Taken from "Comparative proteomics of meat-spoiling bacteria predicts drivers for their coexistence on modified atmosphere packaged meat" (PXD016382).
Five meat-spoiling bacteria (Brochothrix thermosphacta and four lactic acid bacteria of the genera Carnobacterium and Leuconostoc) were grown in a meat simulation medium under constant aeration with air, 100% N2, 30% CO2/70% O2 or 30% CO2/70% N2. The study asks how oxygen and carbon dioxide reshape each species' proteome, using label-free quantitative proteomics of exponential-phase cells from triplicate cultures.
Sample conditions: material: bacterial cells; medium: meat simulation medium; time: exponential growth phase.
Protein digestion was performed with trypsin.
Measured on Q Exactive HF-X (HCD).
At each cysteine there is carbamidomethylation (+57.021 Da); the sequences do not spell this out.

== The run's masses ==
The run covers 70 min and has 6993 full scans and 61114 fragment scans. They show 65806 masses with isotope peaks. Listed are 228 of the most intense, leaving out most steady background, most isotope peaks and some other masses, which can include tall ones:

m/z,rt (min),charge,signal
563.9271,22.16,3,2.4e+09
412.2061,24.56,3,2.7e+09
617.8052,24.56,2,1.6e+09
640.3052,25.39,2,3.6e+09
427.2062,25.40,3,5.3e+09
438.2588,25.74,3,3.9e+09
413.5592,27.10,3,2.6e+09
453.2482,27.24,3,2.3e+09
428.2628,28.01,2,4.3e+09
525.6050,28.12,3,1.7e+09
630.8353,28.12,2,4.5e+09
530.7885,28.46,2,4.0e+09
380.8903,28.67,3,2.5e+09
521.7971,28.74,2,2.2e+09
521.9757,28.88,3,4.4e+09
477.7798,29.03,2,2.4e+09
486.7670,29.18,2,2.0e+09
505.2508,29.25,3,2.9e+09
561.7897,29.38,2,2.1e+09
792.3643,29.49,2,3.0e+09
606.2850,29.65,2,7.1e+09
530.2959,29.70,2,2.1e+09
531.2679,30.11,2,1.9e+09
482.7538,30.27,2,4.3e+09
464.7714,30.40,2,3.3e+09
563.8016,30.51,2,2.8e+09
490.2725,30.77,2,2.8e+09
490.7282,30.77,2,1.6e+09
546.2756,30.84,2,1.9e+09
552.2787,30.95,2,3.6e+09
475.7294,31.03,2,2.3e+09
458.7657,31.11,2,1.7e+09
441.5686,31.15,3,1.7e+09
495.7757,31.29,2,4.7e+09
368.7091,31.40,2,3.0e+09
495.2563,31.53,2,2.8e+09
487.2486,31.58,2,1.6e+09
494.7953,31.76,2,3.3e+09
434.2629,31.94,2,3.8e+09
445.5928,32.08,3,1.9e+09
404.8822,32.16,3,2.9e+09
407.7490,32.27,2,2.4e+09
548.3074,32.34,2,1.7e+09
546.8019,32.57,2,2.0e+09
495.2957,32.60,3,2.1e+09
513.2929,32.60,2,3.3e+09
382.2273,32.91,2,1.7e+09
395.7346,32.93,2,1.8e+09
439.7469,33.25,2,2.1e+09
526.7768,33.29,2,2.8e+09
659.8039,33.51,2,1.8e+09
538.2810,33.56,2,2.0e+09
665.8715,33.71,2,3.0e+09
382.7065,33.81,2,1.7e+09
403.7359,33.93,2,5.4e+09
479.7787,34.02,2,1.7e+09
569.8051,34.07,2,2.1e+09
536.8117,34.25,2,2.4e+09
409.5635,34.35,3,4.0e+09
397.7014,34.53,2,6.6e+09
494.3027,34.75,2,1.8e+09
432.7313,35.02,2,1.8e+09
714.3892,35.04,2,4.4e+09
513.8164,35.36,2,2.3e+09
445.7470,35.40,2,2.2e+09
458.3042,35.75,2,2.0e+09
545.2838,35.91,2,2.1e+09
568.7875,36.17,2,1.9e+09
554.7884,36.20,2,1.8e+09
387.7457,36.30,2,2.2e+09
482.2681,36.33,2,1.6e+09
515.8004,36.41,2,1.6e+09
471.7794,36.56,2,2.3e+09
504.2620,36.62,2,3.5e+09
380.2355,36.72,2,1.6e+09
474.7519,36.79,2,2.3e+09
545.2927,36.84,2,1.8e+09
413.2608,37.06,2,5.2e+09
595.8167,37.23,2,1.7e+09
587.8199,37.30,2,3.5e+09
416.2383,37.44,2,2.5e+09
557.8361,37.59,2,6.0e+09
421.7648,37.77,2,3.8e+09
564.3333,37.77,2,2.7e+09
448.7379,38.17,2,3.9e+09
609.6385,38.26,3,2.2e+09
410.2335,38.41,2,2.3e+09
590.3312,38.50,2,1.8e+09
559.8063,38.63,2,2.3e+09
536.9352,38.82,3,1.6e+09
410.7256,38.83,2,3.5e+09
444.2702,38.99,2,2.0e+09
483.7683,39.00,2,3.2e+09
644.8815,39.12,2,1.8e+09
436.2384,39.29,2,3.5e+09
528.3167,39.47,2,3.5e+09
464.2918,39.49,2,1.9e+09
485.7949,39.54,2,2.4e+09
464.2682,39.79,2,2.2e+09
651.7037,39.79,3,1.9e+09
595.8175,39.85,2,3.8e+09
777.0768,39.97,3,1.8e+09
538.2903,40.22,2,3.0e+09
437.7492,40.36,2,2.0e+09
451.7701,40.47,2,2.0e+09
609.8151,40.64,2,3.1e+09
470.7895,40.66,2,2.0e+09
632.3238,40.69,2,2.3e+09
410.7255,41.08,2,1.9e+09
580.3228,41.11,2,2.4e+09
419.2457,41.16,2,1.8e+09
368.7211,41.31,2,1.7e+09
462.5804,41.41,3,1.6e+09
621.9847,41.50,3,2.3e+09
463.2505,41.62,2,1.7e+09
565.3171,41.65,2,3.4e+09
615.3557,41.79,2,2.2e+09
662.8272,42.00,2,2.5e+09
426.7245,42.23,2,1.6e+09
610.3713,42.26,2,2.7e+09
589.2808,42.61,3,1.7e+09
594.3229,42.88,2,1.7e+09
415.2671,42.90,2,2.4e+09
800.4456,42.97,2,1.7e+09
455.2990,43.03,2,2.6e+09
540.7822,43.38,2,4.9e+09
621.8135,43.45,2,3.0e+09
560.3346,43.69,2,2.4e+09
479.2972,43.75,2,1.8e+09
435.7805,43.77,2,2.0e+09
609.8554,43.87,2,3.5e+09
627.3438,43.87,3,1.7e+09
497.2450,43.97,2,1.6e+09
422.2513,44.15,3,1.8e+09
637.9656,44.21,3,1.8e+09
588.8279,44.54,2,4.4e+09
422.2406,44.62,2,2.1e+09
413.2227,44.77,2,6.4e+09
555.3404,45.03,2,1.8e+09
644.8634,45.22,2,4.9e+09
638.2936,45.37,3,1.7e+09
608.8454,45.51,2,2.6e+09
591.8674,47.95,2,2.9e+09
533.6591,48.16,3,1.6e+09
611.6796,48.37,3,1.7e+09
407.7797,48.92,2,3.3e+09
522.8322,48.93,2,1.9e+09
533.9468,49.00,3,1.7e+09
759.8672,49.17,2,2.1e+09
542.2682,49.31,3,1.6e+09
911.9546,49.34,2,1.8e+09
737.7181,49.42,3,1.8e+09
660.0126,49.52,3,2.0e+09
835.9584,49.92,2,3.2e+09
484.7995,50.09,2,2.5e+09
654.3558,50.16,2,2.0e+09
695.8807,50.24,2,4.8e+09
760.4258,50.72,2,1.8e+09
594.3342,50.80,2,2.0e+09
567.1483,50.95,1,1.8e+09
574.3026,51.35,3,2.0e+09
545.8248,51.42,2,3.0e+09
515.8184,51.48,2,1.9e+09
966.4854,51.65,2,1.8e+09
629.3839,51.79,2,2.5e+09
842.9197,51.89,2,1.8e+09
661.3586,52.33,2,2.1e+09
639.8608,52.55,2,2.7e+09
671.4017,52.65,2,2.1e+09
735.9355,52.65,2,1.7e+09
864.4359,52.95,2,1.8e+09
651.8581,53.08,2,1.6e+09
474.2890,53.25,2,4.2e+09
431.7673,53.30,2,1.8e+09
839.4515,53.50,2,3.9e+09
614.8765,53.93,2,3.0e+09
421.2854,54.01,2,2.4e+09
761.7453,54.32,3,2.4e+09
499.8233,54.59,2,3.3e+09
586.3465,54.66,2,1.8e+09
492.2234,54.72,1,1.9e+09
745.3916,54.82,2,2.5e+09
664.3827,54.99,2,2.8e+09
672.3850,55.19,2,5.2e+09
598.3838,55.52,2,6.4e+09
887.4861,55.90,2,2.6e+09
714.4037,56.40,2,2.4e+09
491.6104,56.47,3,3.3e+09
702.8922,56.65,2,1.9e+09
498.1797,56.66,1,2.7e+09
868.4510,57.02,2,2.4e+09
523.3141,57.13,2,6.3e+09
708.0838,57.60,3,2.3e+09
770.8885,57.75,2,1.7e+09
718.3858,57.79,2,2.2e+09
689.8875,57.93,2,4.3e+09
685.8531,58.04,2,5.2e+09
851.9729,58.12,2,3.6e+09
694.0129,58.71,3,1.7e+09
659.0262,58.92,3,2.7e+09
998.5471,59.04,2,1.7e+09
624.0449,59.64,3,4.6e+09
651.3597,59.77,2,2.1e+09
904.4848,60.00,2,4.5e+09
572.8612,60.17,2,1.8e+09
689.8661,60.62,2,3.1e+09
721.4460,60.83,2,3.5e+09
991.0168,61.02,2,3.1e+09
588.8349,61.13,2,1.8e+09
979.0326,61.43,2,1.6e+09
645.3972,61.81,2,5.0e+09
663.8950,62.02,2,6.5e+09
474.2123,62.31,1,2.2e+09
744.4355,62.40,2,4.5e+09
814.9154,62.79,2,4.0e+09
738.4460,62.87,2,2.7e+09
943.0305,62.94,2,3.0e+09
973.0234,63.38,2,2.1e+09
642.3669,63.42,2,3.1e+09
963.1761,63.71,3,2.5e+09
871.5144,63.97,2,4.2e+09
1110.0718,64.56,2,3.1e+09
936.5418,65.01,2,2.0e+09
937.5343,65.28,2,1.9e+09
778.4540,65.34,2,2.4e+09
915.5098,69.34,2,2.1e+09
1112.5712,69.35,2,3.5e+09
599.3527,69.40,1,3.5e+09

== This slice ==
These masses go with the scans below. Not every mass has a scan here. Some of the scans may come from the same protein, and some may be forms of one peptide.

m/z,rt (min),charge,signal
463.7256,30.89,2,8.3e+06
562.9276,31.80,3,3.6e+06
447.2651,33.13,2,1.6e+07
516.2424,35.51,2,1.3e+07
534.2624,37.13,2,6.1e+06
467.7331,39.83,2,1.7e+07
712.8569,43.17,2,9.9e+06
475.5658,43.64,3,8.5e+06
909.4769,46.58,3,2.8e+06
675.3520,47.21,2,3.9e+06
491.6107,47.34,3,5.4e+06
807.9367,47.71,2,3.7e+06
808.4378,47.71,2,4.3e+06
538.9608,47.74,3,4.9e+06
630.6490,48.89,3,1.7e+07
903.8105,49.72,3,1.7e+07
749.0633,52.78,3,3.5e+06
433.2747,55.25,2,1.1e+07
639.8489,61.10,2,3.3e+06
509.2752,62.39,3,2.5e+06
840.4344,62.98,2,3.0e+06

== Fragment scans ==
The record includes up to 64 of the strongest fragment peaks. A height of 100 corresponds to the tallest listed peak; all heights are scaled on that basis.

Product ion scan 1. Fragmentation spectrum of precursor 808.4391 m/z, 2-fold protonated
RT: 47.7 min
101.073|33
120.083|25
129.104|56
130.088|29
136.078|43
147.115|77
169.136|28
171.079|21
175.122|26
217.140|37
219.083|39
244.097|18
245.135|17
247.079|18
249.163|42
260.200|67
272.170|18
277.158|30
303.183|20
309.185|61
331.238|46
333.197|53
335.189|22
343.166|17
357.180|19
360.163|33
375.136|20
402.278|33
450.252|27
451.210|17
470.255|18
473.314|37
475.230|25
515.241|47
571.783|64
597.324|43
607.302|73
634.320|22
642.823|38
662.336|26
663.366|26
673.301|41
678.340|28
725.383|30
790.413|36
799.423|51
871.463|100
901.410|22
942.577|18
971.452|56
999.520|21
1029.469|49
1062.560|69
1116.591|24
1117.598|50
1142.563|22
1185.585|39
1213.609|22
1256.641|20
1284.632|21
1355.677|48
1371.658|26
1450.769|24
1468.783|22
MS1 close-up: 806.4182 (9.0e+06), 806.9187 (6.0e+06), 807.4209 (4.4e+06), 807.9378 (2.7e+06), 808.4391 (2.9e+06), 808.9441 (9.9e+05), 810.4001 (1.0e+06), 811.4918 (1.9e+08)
Peaks accounted for: 147.115: y1 +K, 260.200: y2 +L, 331.238: y3 +A, 402.278: y4 +A, 473.314: y5 +A, 942.577: y9, 673.301: b6, 901.410: b8 +VE, 451.210: b8^2, 1029.469: b9 +Q, 515.241: b9^2, 1142.563: b10 +I, 571.783: b10^2, 1213.609: b11 +A, 607.302: b11^2, 1284.632: b12 +A, 642.823: b12^2, 1355.677: b13 +A, 678.340: b13^2, 129.104: y1-H2O, 130.088: y1-NH3, 1256.641: a12, 799.423: precursor-NH3^2, 357.180: int(VEQ), 101.073: imm Q
Best candidate: NRSEADVEQIAAALK at M+1, 0.99
Protein: FadR family transcriptional regulator (CKN69_03040, A0A2R8A4G6)

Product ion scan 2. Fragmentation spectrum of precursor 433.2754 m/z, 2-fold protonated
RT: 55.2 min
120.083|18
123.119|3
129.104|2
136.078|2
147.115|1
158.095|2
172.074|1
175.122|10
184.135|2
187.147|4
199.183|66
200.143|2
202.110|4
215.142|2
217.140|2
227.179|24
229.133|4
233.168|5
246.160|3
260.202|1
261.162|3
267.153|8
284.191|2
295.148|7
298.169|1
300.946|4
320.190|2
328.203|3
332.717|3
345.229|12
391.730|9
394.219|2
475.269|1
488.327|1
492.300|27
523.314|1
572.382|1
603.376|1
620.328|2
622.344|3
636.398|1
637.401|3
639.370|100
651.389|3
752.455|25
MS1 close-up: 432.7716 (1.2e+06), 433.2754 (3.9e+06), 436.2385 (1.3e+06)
Peaks accounted for: 175.122: y1 +R, 246.160: y2 +A, 345.229: y3 +V, 492.300: y4 +F, 639.370: y5 +F, 320.190: y5^2, 752.455: y6 +L, 227.179: b2 +IL, 158.095: y1-NH3, 229.133: y2-NH3, 328.203: y3-NH3, 475.269: y4-NH3, 622.344: y5-NH3, 199.183: a2, 233.168: int(LF-CO), 261.162: int(LF), 267.153: int(FF-CO), 295.148: int(FF), 394.219: int(FFV), 120.083: imm F
Best candidate: ILFFVAR, 0.99
Protein: MarR family transcriptional regulator (CKN69_04055, A0A2R7ZUA6)

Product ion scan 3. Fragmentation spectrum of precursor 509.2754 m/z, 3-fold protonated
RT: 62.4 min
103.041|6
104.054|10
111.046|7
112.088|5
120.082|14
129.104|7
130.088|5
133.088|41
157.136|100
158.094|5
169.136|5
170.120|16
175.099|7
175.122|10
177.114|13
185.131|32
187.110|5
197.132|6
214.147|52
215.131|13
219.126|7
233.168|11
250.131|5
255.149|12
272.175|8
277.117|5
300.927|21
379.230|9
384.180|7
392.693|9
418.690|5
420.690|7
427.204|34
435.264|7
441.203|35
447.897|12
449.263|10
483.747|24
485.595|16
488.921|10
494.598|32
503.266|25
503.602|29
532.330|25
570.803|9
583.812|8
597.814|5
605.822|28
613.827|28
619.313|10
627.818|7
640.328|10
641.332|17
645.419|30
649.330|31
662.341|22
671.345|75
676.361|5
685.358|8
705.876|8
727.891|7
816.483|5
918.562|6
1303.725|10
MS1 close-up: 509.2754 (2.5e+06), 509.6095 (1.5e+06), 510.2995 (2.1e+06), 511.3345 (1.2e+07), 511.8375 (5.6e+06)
Peaks accounted for: -
Best candidate: no confident match

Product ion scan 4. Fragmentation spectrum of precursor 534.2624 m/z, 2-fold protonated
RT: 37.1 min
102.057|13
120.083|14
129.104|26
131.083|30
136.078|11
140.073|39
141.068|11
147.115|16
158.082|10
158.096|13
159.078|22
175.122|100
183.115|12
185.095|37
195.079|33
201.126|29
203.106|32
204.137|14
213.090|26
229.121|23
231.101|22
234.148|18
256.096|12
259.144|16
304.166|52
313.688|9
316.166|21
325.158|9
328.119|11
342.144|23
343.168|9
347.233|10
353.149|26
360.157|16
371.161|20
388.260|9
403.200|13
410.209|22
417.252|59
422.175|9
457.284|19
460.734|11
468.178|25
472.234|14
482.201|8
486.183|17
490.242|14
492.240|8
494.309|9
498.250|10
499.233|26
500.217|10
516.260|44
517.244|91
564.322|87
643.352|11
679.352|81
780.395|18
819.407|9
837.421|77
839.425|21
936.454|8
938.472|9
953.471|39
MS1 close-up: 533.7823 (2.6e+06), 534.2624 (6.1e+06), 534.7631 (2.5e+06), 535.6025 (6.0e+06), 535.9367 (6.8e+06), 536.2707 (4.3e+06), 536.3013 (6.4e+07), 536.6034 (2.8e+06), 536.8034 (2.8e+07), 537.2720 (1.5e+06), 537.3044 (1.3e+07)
Peaks accounted for: 175.122: y1 +R, 304.166: y2 +E, 417.252: y3 +I, 564.322: y4 +F, 679.352: y5 +D, 780.395: y6 +T, 837.421: y7 +G, 938.472: y8 +T, 231.101: b2 +ET, 158.096: y1-NH3, 819.407: y7-H2O, 410.209: y7-H2O^2, 460.734: y8-H2O^2, 213.090: b2-H2O, 371.161: b4-H2O, 102.057: a1, 203.106: a2, 131.083: int(TG-CO), 141.068: int(TG-H2O), 159.078: int(TG), 120.083: imm F
Best candidate: ETGTDFIER, 0.99
Protein: MarR family transcriptional regulator (CKN69_04055, A0A2R7ZUA6)

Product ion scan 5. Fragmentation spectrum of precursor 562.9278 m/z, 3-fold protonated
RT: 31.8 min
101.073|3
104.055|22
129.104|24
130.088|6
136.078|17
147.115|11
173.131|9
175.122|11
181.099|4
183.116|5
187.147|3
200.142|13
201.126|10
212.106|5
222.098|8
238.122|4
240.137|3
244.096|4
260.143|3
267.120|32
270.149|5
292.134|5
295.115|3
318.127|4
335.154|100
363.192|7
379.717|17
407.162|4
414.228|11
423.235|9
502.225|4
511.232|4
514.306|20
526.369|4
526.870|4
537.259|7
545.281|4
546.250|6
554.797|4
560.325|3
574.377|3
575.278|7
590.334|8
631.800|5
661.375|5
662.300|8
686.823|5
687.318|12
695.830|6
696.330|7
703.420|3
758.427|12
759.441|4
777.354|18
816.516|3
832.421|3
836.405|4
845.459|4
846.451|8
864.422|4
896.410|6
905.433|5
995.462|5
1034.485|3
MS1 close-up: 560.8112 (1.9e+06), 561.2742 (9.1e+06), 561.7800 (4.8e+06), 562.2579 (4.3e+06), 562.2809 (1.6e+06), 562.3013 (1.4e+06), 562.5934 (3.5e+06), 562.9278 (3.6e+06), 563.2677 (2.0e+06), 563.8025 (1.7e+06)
Peaks accounted for: 147.115: y1 +K, 363.192: y3 +SE, 575.278: y5 +PD, 905.433: y8 +KDS, 1034.485: y9 +E, 631.800: y11^2 +DL, 695.830: y12^2 +Q, 777.354: y13^2 +Y, 295.115: b2 +MY, 129.104: y1-H2O, 130.088: y1-NH3, 686.823: y12-H2O^2, 687.318: y12-NH3^2, 267.120: a2, 407.162: int(YQD), 101.073: imm Q, 104.055: imm M, 136.078: imm Y, 696.330: y12^2 13C
Best candidate: MYQDLEKDSPDSEK at M+2, 0.99
Protein: FadR family transcriptional regulator (CKN69_03040, A0A2R8A4G6)

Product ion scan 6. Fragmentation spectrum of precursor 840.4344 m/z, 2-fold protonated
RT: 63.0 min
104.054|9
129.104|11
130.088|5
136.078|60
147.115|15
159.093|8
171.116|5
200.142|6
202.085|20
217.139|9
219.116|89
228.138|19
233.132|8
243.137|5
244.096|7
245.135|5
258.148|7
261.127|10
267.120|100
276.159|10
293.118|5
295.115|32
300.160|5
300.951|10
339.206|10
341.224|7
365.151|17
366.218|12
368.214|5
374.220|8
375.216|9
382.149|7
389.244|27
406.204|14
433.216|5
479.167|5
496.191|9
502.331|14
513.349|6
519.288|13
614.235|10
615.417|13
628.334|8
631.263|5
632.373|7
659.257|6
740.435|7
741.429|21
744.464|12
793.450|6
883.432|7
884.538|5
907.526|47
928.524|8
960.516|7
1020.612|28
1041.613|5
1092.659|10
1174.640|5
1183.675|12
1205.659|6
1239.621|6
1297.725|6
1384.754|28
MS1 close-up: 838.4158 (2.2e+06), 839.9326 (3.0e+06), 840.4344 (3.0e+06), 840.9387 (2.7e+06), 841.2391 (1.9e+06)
Peaks accounted for: 147.115: y1 +K, 276.159: y2 +E, 389.244: y3 +L, 502.331: y4 +I, 615.417: y5 +L, 744.464: y6 +E, 907.526: y7 +Y, 1020.612: y8 +I, 1183.675: y9 +Y, 1297.725: y10 +N, 1384.754: y11 +S, 295.115: b2 +YM, 382.149: b3 +S, 496.191: b4 +N, 659.257: b5 +Y, 129.104: y1-H2O, 130.088: y1-NH3, 258.148: y2-H2O, 479.167: b4-NH3, 267.120: a2, 631.263: a5, 202.085: int(SN), 243.137: int(EL), 293.118: int(YE), 365.151: int(SNY), 406.204: int(IYE), 519.288: int(IYEL), 104.054: imm M, 136.078: imm Y
Best candidate: YMSNYIYELILEK at M+1, 0.99
Protein: FadR family transcriptional regulator (CKN69_03040, A0A2R8A4G6)

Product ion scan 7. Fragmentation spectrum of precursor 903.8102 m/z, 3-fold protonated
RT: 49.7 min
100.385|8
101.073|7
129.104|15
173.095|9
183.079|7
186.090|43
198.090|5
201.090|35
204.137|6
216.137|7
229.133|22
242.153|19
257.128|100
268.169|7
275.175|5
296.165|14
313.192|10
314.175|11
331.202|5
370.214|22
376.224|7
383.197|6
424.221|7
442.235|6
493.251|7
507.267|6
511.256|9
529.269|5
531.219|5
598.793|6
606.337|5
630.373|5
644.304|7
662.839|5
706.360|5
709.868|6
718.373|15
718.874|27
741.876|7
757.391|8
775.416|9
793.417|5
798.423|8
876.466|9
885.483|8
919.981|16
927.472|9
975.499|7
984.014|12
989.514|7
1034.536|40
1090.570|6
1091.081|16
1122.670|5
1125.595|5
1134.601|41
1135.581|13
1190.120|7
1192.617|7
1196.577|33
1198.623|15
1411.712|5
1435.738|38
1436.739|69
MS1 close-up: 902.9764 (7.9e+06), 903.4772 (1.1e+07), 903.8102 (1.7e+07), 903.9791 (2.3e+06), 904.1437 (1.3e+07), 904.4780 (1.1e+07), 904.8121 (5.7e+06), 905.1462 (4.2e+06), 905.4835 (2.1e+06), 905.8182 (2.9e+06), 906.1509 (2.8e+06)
Peaks accounted for: 204.137: y2 +GK, 275.175: y3 +A, 376.224: y4 +T, 507.267: y5 +M, 606.337: y6 +V, 927.472: y9 +GTY, 1196.577: y12 +PGD, 598.793: y12^2, 662.839: y13^2 +K, 1411.712: y14 +S, 706.360: y14^2, 741.876: y15^2 +A, 798.423: y16^2 +L, 876.466: y18^2 +GV, 919.981: y19^2 +S, 984.014: y20^2 +Q, 1034.536: y21^2 +T, 1091.081: y22^2 +L, 1134.601: y23^2 +S, 1198.623: y24^2 +Q, 201.090: b2 +EA, 314.175: b3 +L, 442.235: b4 +Q, 529.269: b5 +S, 129.104: y1-H2O, 975.499: y20-NH3^2, 1125.595: y23-H2O^2, 1190.120: y24-NH3^2, 183.079: b2-H2O, 296.165: b3-H2O, 424.221: b4-H2O, 511.256: b5-H2O, 173.095: a2, 216.137: int(SK), 242.153: int(LQ), 313.192: int(ALQ), 101.073: imm Q
Best candidate: EALQSLTQSGVLASKPGDGTYVMTAGK, 0.99
Protein: FadR family transcriptional regulator (CKN69_03040, A0A2R8A4G6)
Likely co-fragmented peptide: NAALPFTTSSLQQEAAR (2+), giving 186.090: b2, 257.128: b3, 370.214: b4, 989.514: y9, 1090.570: y10, 1435.738: y13

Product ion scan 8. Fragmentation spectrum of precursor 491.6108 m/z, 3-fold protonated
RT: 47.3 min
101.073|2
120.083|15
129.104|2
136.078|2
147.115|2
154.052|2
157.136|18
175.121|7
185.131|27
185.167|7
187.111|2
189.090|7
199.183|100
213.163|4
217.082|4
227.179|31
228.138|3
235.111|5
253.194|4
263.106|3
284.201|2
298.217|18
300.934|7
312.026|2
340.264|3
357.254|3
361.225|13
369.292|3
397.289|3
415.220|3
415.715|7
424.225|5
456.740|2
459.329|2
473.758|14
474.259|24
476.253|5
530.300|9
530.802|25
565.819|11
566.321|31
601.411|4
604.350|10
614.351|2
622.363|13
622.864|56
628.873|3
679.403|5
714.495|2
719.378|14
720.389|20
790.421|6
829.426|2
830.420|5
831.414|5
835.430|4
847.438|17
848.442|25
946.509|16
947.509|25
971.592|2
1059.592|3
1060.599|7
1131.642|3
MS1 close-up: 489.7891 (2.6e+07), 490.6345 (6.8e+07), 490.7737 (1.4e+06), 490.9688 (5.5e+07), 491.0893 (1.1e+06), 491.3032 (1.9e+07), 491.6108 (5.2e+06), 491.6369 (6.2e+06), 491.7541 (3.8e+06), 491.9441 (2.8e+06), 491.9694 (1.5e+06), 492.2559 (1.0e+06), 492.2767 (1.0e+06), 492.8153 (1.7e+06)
Peaks accounted for: 147.115: y1 +K, 459.329: y4 +ALK, 601.411: y6 +AA, 714.495: y7 +I, 971.592: y9 +EQ, 628.873: y12^2 +ADV, 217.082: b2 +SE, 129.104: y1-H2O, 189.090: a2, 101.073: imm Q
Best candidate: SEADVEQIAAALKK, 0.90
Protein: FadR family transcriptional regulator (CKN69_03040, A0A2R8A4G6)
Likely co-fragmented peptide: LILAIVQDKDSVR (3+), giving 175.121: y1, 227.179: b2, 340.264: b3, 361.225: y3, 476.253: y4, 604.350: y5, 719.378: y6, 847.438: y7, 946.509: y8, 1059.592: y9

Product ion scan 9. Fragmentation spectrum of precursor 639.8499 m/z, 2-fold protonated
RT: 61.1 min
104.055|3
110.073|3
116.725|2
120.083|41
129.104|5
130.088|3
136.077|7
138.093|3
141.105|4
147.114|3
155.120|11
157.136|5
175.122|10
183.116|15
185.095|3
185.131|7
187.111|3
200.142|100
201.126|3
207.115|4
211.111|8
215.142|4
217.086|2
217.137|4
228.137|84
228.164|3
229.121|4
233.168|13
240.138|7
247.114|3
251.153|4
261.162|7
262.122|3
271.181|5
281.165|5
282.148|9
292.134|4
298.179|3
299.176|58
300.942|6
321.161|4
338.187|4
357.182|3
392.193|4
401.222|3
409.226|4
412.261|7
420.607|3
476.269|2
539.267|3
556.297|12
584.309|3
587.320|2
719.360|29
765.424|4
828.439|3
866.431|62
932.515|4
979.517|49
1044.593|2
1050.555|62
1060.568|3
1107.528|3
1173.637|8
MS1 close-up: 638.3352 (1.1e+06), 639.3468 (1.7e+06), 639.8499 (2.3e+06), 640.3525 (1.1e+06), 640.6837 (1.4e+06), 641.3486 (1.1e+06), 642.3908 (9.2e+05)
Peaks accounted for: 175.122: y1 +R, 338.187: y2 +Y, 409.226: y3 +A, 556.297: y4 +F, 719.360: y5 +Y, 866.431: y6 +F, 979.517: y7 +L, 1050.555: y8 +A, 228.137: b2 +NL, 299.176: b3 +A, 412.261: b4 +L, 321.161: y2-NH3, 539.267: y4-NH3, 211.111: b2-NH3, 281.165: b3-H2O, 282.148: b3-NH3, 200.142: a2, 271.181: a3, 157.136: int(LA-CO), 185.131: int(LA), 233.168: int(LF-CO), 261.162: int(LF), 120.083: imm F, 136.077: imm Y
Best candidate: NLALFYFAYR at M+1, 0.99
Protein: MarR family transcriptional regulator (CKN69_04055, A0A2R7ZUA6)

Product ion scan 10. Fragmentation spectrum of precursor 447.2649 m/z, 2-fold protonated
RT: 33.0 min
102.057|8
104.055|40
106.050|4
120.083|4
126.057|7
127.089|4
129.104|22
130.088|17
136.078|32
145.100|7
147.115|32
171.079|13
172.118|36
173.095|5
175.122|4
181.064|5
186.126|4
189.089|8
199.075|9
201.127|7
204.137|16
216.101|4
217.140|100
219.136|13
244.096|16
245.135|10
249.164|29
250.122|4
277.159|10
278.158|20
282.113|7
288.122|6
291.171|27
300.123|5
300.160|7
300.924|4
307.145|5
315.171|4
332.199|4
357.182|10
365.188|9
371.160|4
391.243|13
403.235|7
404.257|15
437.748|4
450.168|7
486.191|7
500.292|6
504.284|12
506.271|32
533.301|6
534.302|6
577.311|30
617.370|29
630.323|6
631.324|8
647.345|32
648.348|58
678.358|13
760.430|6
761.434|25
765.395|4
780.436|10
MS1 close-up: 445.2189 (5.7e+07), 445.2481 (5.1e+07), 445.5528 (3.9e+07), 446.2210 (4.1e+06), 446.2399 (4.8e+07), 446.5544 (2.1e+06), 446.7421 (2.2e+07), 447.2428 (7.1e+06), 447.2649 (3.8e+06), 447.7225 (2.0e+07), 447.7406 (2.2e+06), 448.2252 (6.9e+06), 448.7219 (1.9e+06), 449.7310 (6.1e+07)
Peaks accounted for: 147.115: y1 +K, 204.137: y2 +G, 332.199: y3 +Q, 403.235: y4 +A, 504.284: y5 +T, 617.370: y6 +L, 780.436: y7 +Y, 277.159: b2 +IY, 129.104: y1-H2O, 130.088: y1-NH3, 186.126: y2-H2O, 315.171: y3-NH3, 249.164: a2, 136.078: imm Y
Best candidate: IYLTAQGK, 0.99
Protein: MarR family transcriptional regulator (CKN69_04055, A0A2R7ZUA6)
Likely co-fragmented peptide: MINELSGK (2+), giving 245.135: b2, 291.171: y3, 404.257: y4, 533.301: y5, 647.345: y6, 760.430: y7

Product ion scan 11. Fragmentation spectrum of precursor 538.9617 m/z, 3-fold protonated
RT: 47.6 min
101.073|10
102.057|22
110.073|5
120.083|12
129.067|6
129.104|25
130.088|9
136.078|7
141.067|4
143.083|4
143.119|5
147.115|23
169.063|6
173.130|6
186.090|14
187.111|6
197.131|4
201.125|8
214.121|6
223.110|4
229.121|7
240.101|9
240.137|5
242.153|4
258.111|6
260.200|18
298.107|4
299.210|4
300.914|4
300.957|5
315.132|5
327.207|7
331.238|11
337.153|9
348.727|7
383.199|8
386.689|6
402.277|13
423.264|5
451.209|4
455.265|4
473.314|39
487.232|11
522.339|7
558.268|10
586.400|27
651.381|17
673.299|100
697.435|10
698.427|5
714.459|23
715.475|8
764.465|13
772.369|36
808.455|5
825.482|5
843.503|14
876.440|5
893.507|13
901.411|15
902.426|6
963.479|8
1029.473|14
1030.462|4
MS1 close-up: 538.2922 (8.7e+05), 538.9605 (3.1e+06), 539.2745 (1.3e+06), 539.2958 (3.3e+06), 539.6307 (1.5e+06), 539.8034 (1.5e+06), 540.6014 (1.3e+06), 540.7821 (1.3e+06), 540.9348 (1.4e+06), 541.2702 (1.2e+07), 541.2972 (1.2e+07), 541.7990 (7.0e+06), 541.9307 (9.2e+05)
Peaks accounted for: 147.115: y1 +K, 260.200: y2 +L, 331.238: y3 +A, 402.277: y4 +A, 473.314: y5 +A, 586.400: y6 +I, 714.459: y7 +Q, 843.503: y8 +E, 487.232: b4, 558.268: b5 +A, 673.299: b6 +D, 337.153: b6^2, 772.369: b7 +V, 386.689: b7^2, 901.411: b8 +E, 451.209: b8^2, 1029.473: b9 +Q, 129.104: y1-H2O, 130.088: y1-NH3, 697.435: y7-NH3, 143.083: int(AA), 201.125: int(VE-CO), 214.121: int(AAA), 229.121: int(VE), 240.101: int(EQ-H2O), 242.153: int(QI), 258.111: int(EQ), 327.207: int(IAAA), 101.073: imm Q, 102.057: imm E
Best candidate: NRSEADVEQIAAALK, 0.99
Protein: FadR family transcriptional regulator (CKN69_03040, A0A2R8A4G6)
Likely co-fragmented peptide: ANELEVYLK (2+), giving 186.090: b2, 315.132: b3, 423.264: y3, 522.339: y4, 651.381: y5, 764.465: y6, 893.507: y7

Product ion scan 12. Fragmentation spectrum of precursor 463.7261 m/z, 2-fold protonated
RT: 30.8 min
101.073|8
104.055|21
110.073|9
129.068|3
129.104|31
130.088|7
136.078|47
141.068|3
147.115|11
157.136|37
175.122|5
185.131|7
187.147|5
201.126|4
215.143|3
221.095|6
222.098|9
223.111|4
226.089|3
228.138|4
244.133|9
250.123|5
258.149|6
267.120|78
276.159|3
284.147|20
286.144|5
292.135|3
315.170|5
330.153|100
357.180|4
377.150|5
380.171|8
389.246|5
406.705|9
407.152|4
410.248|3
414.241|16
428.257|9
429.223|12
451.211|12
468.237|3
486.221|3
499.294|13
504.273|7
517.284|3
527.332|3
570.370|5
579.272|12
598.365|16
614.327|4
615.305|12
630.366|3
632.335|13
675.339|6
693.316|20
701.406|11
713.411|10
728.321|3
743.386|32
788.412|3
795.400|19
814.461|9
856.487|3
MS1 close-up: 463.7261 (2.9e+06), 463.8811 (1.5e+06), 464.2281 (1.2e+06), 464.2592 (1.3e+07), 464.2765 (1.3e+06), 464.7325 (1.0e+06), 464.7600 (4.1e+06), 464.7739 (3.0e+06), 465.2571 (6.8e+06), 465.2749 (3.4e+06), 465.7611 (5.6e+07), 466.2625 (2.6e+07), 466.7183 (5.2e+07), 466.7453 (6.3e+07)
Peaks accounted for: 147.115: y1 +K, 276.159: y2 +E, 389.246: y3 +L, 504.273: y4 +D, 632.335: y5 +Q, 795.400: y6 +Y, 129.104: y1-H2O, 130.088: y1-NH3, 258.149: y2-H2O, 614.327: y5-H2O, 615.305: y5-NH3, 267.120: a2, 357.180: int(QDL), 101.073: imm Q, 104.055: imm M, 136.078: imm Y
Best candidate: MYQDLEK, 0.99
Protein: FadR family transcriptional regulator (CKN69_03040, A0A2R8A4G6)

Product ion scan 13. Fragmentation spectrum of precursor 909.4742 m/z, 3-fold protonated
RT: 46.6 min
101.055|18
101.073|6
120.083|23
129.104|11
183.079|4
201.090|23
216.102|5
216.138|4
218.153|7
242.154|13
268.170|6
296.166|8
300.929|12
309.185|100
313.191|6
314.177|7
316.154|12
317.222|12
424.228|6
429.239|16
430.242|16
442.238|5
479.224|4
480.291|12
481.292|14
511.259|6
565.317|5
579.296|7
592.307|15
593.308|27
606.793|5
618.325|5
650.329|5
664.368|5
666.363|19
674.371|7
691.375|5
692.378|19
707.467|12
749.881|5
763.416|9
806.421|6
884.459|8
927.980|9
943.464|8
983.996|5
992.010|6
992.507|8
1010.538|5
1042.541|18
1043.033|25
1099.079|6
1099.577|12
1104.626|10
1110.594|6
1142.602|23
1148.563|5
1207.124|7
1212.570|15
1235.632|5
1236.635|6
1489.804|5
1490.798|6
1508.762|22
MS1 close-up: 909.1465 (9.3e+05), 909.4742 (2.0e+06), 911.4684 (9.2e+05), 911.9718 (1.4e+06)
Peaks accounted for: 943.464: y9, 1212.570: y12 +PGD, 606.793: y12^2, 749.881: y15^2 +ASK, 806.421: y16^2 +L, 884.459: y18^2 +GV, 927.980: y19^2 +S, 992.010: y20^2 +Q, 1042.541: y21^2 +T, 1099.079: y22^2 +L, 1142.602: y23^2 +S, 201.090: b2 +EA, 314.177: b3 +L, 442.238: b4 +Q, 129.104: y1-H2O, 1010.538: y21-CH4SO^2, 1110.594: y23-CH4SO^2, 183.079: b2-H2O, 296.166: b3-H2O, 424.228: b4-H2O, 511.259: b5-H2O, 101.073: imm Q, 992.507: y20^2 13C, 1043.033: y21^2 13C, 1099.577: y22^2 13C
Best candidate: EALQSLTQSGVLASKPGDGTYVM(+15.99)TAGK at M+1, 0.90
Protein: FadR family transcriptional regulator (CKN69_03040, A0A2R8A4G6)

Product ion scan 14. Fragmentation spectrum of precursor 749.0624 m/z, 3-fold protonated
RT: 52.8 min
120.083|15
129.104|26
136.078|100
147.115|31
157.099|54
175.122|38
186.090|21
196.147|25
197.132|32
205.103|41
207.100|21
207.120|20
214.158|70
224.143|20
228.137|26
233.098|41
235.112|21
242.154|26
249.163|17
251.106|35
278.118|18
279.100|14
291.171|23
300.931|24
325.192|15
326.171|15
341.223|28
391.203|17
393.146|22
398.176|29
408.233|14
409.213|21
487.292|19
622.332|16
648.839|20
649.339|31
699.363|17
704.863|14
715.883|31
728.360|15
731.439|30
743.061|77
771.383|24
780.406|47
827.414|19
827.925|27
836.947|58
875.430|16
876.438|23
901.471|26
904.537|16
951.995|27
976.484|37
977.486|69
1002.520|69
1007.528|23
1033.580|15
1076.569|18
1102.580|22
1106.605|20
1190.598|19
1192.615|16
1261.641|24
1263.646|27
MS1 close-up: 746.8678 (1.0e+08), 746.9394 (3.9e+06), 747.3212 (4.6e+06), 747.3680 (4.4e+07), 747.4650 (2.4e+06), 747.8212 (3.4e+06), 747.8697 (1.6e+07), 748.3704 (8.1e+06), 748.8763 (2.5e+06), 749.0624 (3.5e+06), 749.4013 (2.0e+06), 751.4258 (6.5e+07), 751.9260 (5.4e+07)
Peaks accounted for: 147.115: y1 +K, 291.171: y3 +GS, 487.292: y5 +PV, 1102.580: y10, 715.883: y13^2 +SQI, 780.406: y14^2 +E, 836.947: y15^2 +I, 901.471: y16^2 +E, 951.995: y17^2 +T, 1002.520: y18^2 +T, 242.154: b2 +QI, 129.104: y1-H2O, 224.143: b2-H2O, 325.192: b3-H2O, 214.158: a2, 743.061: precursor-H2O^3
Best candidate: QITTEIESQIESGRWPVGSK, 0.99
Protein: FadR family transcriptional regulator (CKN69_03040, A0A2R8A4G6)

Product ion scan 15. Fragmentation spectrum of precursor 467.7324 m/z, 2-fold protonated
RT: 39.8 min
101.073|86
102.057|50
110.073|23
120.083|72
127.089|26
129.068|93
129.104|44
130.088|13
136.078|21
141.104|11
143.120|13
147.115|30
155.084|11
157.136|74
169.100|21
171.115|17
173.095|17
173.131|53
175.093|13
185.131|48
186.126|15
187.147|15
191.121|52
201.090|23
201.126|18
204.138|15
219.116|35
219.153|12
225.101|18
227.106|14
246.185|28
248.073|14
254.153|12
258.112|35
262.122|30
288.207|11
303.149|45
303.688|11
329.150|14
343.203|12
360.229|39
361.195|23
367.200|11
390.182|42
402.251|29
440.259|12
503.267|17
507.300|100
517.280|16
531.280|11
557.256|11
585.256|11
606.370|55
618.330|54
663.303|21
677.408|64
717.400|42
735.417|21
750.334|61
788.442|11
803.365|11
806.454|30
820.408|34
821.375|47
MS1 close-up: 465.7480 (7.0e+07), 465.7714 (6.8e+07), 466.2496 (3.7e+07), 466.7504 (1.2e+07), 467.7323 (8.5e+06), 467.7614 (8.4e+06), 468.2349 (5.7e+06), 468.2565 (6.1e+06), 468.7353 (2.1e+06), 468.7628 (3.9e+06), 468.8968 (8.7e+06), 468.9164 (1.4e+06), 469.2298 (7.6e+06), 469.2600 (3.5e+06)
Peaks accounted for: 303.149: y2 +HF, 390.182: y3 +S, 503.267: y4 +I, 663.303: y5 +C, 750.334: y6 +S, 821.375: y7 +A, 185.131: b2 +IA, 803.365: y7-H2O, 254.153: b3-H2O, 157.136: a2, 110.073: imm H, 120.083: imm F
Best candidate: IASCISHF, 0.99
Protein: FadR family transcriptional regulator (CKN69_03040, A0A2R8A4G6)
Likely co-fragmented peptide: GAEAVFNVK (2+), giving 129.068: b2, 147.115: y1, 246.185: y2, 258.112: b3, 329.150: b4, 360.229: y3, 507.300: y4, 606.370: y5, 677.408: y6, 806.454: y7

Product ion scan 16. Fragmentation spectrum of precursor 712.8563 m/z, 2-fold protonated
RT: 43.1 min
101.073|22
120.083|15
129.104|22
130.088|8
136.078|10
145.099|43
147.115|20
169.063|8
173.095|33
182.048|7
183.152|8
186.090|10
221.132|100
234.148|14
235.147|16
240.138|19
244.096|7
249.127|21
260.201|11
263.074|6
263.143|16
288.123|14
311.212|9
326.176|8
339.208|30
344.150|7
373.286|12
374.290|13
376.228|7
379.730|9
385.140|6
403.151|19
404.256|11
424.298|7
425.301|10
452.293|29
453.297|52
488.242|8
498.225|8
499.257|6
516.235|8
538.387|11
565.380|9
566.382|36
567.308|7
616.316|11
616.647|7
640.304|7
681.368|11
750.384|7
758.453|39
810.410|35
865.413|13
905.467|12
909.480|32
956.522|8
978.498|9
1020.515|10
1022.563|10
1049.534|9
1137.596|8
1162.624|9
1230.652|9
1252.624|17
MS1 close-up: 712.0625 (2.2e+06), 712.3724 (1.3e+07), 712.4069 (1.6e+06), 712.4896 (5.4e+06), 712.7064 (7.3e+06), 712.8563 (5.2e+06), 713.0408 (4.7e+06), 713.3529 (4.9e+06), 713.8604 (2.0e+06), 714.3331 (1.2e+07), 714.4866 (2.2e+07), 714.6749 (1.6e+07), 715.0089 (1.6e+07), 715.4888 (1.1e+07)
Peaks accounted for: 147.115: y1 +K, 234.148: y2 +S, 404.256: y4 +GI, 681.368: y6 +NY, 810.410: y7 +E, 909.480: y8 +V, 1022.563: y9 +L, 1137.596: y10 +D, 1252.624: y11 +D, 173.095: b2 +TA, 288.123: b3 +D, 403.151: b4 +D, 516.235: b5 +L, 129.104: y1-H2O, 130.088: y1-NH3, 385.140: b4-H2O, 498.225: b5-H2O, 145.099: a2, 488.242: a5, 344.150: int(DDL), 136.078: imm Y
Best candidate: TADDLVENYGISK, 0.99
Protein: MarR family transcriptional regulator (CKN69_04055, A0A2R7ZUA6)
Likely co-fragmented peptide: YVLAIDQGTTSTR (2+), giving 263.143: b2, 376.228: b3, 750.384: y7, 865.413: y8, 978.498: y9, 1049.534: y10, 1162.624: y11

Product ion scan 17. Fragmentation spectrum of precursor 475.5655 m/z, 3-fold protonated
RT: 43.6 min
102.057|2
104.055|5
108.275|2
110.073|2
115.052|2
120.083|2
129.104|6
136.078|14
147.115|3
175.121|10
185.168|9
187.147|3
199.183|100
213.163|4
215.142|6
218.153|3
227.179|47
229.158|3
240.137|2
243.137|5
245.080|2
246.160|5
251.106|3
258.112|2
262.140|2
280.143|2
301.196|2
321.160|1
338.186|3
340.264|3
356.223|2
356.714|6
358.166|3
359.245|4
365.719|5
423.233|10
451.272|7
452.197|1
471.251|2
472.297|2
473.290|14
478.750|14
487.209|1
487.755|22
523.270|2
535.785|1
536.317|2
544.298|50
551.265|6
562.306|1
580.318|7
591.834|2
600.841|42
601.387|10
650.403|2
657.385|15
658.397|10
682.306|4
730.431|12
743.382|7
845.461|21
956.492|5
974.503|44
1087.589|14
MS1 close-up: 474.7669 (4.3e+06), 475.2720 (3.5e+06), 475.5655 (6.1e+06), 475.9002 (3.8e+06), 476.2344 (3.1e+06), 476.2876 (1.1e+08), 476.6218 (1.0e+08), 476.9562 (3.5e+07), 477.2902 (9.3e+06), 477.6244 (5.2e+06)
Peaks accounted for: 175.121: y1 +R, 338.186: y2 +Y, 451.272: y3 +L, 580.318: y4 +E, 743.382: y5 +Y, 280.143: b3 +AAH, 452.197: b5 +N(+0.98)G, 551.265: b6 +V, 682.306: b7 +M, 321.160: y2-NH3, 562.306: y4-H2O, 523.270: a6, 102.057: imm E, 104.055: imm M, 110.073: imm H, 136.078: imm Y
Best candidate: AAHN(+0.98)GVMYELYR, 0.90
Protein: FadR family transcriptional regulator (CKN69_03040, A0A2R8A4G6)

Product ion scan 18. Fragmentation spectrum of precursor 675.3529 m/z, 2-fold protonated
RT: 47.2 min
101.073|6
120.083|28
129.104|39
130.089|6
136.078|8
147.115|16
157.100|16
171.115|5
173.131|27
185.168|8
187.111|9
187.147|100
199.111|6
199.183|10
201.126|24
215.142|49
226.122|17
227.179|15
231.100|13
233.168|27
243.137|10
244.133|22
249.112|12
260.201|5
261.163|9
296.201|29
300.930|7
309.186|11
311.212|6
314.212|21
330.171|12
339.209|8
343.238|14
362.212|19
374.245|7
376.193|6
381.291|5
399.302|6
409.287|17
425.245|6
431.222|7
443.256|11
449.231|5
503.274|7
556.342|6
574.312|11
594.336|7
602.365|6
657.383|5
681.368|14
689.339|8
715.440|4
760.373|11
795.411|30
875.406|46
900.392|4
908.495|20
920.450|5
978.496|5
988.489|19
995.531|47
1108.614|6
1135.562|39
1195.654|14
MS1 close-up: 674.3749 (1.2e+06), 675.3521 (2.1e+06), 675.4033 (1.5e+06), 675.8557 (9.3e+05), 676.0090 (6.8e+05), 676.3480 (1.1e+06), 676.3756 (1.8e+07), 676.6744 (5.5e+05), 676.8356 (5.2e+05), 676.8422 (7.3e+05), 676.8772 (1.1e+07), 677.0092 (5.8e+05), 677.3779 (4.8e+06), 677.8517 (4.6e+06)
Peaks accounted for: 147.115: y1 +K, 343.238: y3 +PV, 503.274: y4 +C, 574.312: y5 +A, 689.339: y6 +D, 760.373: y7 +A, 875.406: y8 +D, 988.489: y9 +I, 1135.562: y10 +F, 215.142: b2 +TI, 362.212: b3 +F, 129.104: y1-H2O, 130.089: y1-NH3, 187.147: a2, 376.193: int(FID), 120.083: imm F
Best candidate: TIFIDADACPVK, 0.99
Protein: UPF0178 protein CKN69_04790 (CKN69_04790, A0A2R8A3Q7)

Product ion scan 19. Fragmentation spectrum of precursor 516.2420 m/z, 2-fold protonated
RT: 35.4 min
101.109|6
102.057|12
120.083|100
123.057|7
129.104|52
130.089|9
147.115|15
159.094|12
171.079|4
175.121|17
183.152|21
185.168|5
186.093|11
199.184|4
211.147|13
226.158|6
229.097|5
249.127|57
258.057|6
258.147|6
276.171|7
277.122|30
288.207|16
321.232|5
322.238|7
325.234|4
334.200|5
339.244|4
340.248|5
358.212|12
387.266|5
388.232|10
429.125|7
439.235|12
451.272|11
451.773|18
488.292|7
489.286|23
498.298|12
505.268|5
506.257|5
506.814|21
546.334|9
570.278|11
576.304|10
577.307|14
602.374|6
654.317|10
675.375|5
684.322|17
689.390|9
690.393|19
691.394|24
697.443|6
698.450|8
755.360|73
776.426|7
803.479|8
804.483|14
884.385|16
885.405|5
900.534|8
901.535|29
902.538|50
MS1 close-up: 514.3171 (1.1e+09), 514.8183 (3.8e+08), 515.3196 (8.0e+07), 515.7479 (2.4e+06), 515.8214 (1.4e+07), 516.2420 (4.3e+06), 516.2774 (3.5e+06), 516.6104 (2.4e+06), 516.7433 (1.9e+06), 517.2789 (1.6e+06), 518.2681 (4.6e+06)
Peaks accounted for: 175.121: y1 +R, 276.171: y2 +T, 439.235: y3 +Y, 570.278: y4 +M, 684.322: y5 +N, 755.360: y6 +A, 277.122: b2 +FE, 249.127: a2, 102.057: imm E, 120.083: imm F
Best candidate: FEANMYTR, 0.99
Protein: FadR family transcriptional regulator (CKN69_03040, A0A2R8A4G6)

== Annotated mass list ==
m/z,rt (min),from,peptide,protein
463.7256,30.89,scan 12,MYQDLEK,FadR family transcriptional regulator (A0A2R8A4G6)
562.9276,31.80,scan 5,MYQDLEKDSPDSEK at M+2,FadR family transcriptional regulator (A0A2R8A4G6)
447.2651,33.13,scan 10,IYLTAQGK,MarR family transcriptional regulator (A0A2R7ZUA6)
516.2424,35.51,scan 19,FEANMYTR,FadR family transcriptional regulator (A0A2R8A4G6)
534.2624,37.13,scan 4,ETGTDFIER,MarR family transcriptional regulator (A0A2R7ZUA6)
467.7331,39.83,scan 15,IASCISHF,FadR family transcriptional regulator (A0A2R8A4G6)
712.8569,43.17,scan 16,TADDLVENYGISK,MarR family transcriptional regulator (A0A2R7ZUA6)
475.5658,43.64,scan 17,AAHN(+0.98)GVMYELYR,FadR family transcriptional regulator (A0A2R8A4G6)
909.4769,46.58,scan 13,EALQSLTQSGVLASKPGDGTYVM(+15.99)TAGK at M+1,FadR family transcriptional regulator (A0A2R8A4G6)
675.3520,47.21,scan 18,TIFIDADACPVK,UPF0178 protein CKN69_04790 (A0A2R8A3Q7)
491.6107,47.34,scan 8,SEADVEQIAAALKK,FadR family transcriptional regulator (A0A2R8A4G6)
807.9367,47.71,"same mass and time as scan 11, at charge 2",NRSEADVEQIAAALK,FadR family transcriptional regulator (A0A2R8A4G6)
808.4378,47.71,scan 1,NRSEADVEQIAAALK at M+1,FadR family transcriptional regulator (A0A2R8A4G6)
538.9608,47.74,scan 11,NRSEADVEQIAAALK,FadR family transcriptional regulator (A0A2R8A4G6)
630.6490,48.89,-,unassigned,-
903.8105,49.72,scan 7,EALQSLTQSGVLASKPGDGTYVMTAGK,FadR family transcriptional regulator (A0A2R8A4G6)
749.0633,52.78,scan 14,QITTEIESQIESGRWPVGSK,FadR family transcriptional regulator (A0A2R8A4G6)
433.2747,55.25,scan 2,ILFFVAR,MarR family transcriptional regulator (A0A2R7ZUA6)
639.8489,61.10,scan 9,NLALFYFAYR at M+1,MarR family transcriptional regulator (A0A2R7ZUA6)
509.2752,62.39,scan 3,unassigned,-
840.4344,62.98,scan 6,YMSNYIYELILEK at M+1,FadR family transcriptional regulator (A0A2R8A4G6)

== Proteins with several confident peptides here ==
- Scans 1, 5, 6, 7, 8, 11, 12, 13, 14, 15, 17 and 19: 10 peptides of FadR family transcriptional regulator (CKN69_03040, A0A2R8A4G6). These scans cover residues 12-31, 51-85, 112-127, 152-190 and 210-217 of its 217 residues.
- Scans 2, 4, 9, 10 and 16: 5 peptides of MarR family transcriptional regulator (CKN69_04055, A0A2R7ZUA6). These scans cover residues 11-20, 25-37, 42-48, 95-102 and 141-149 of its 151 residues.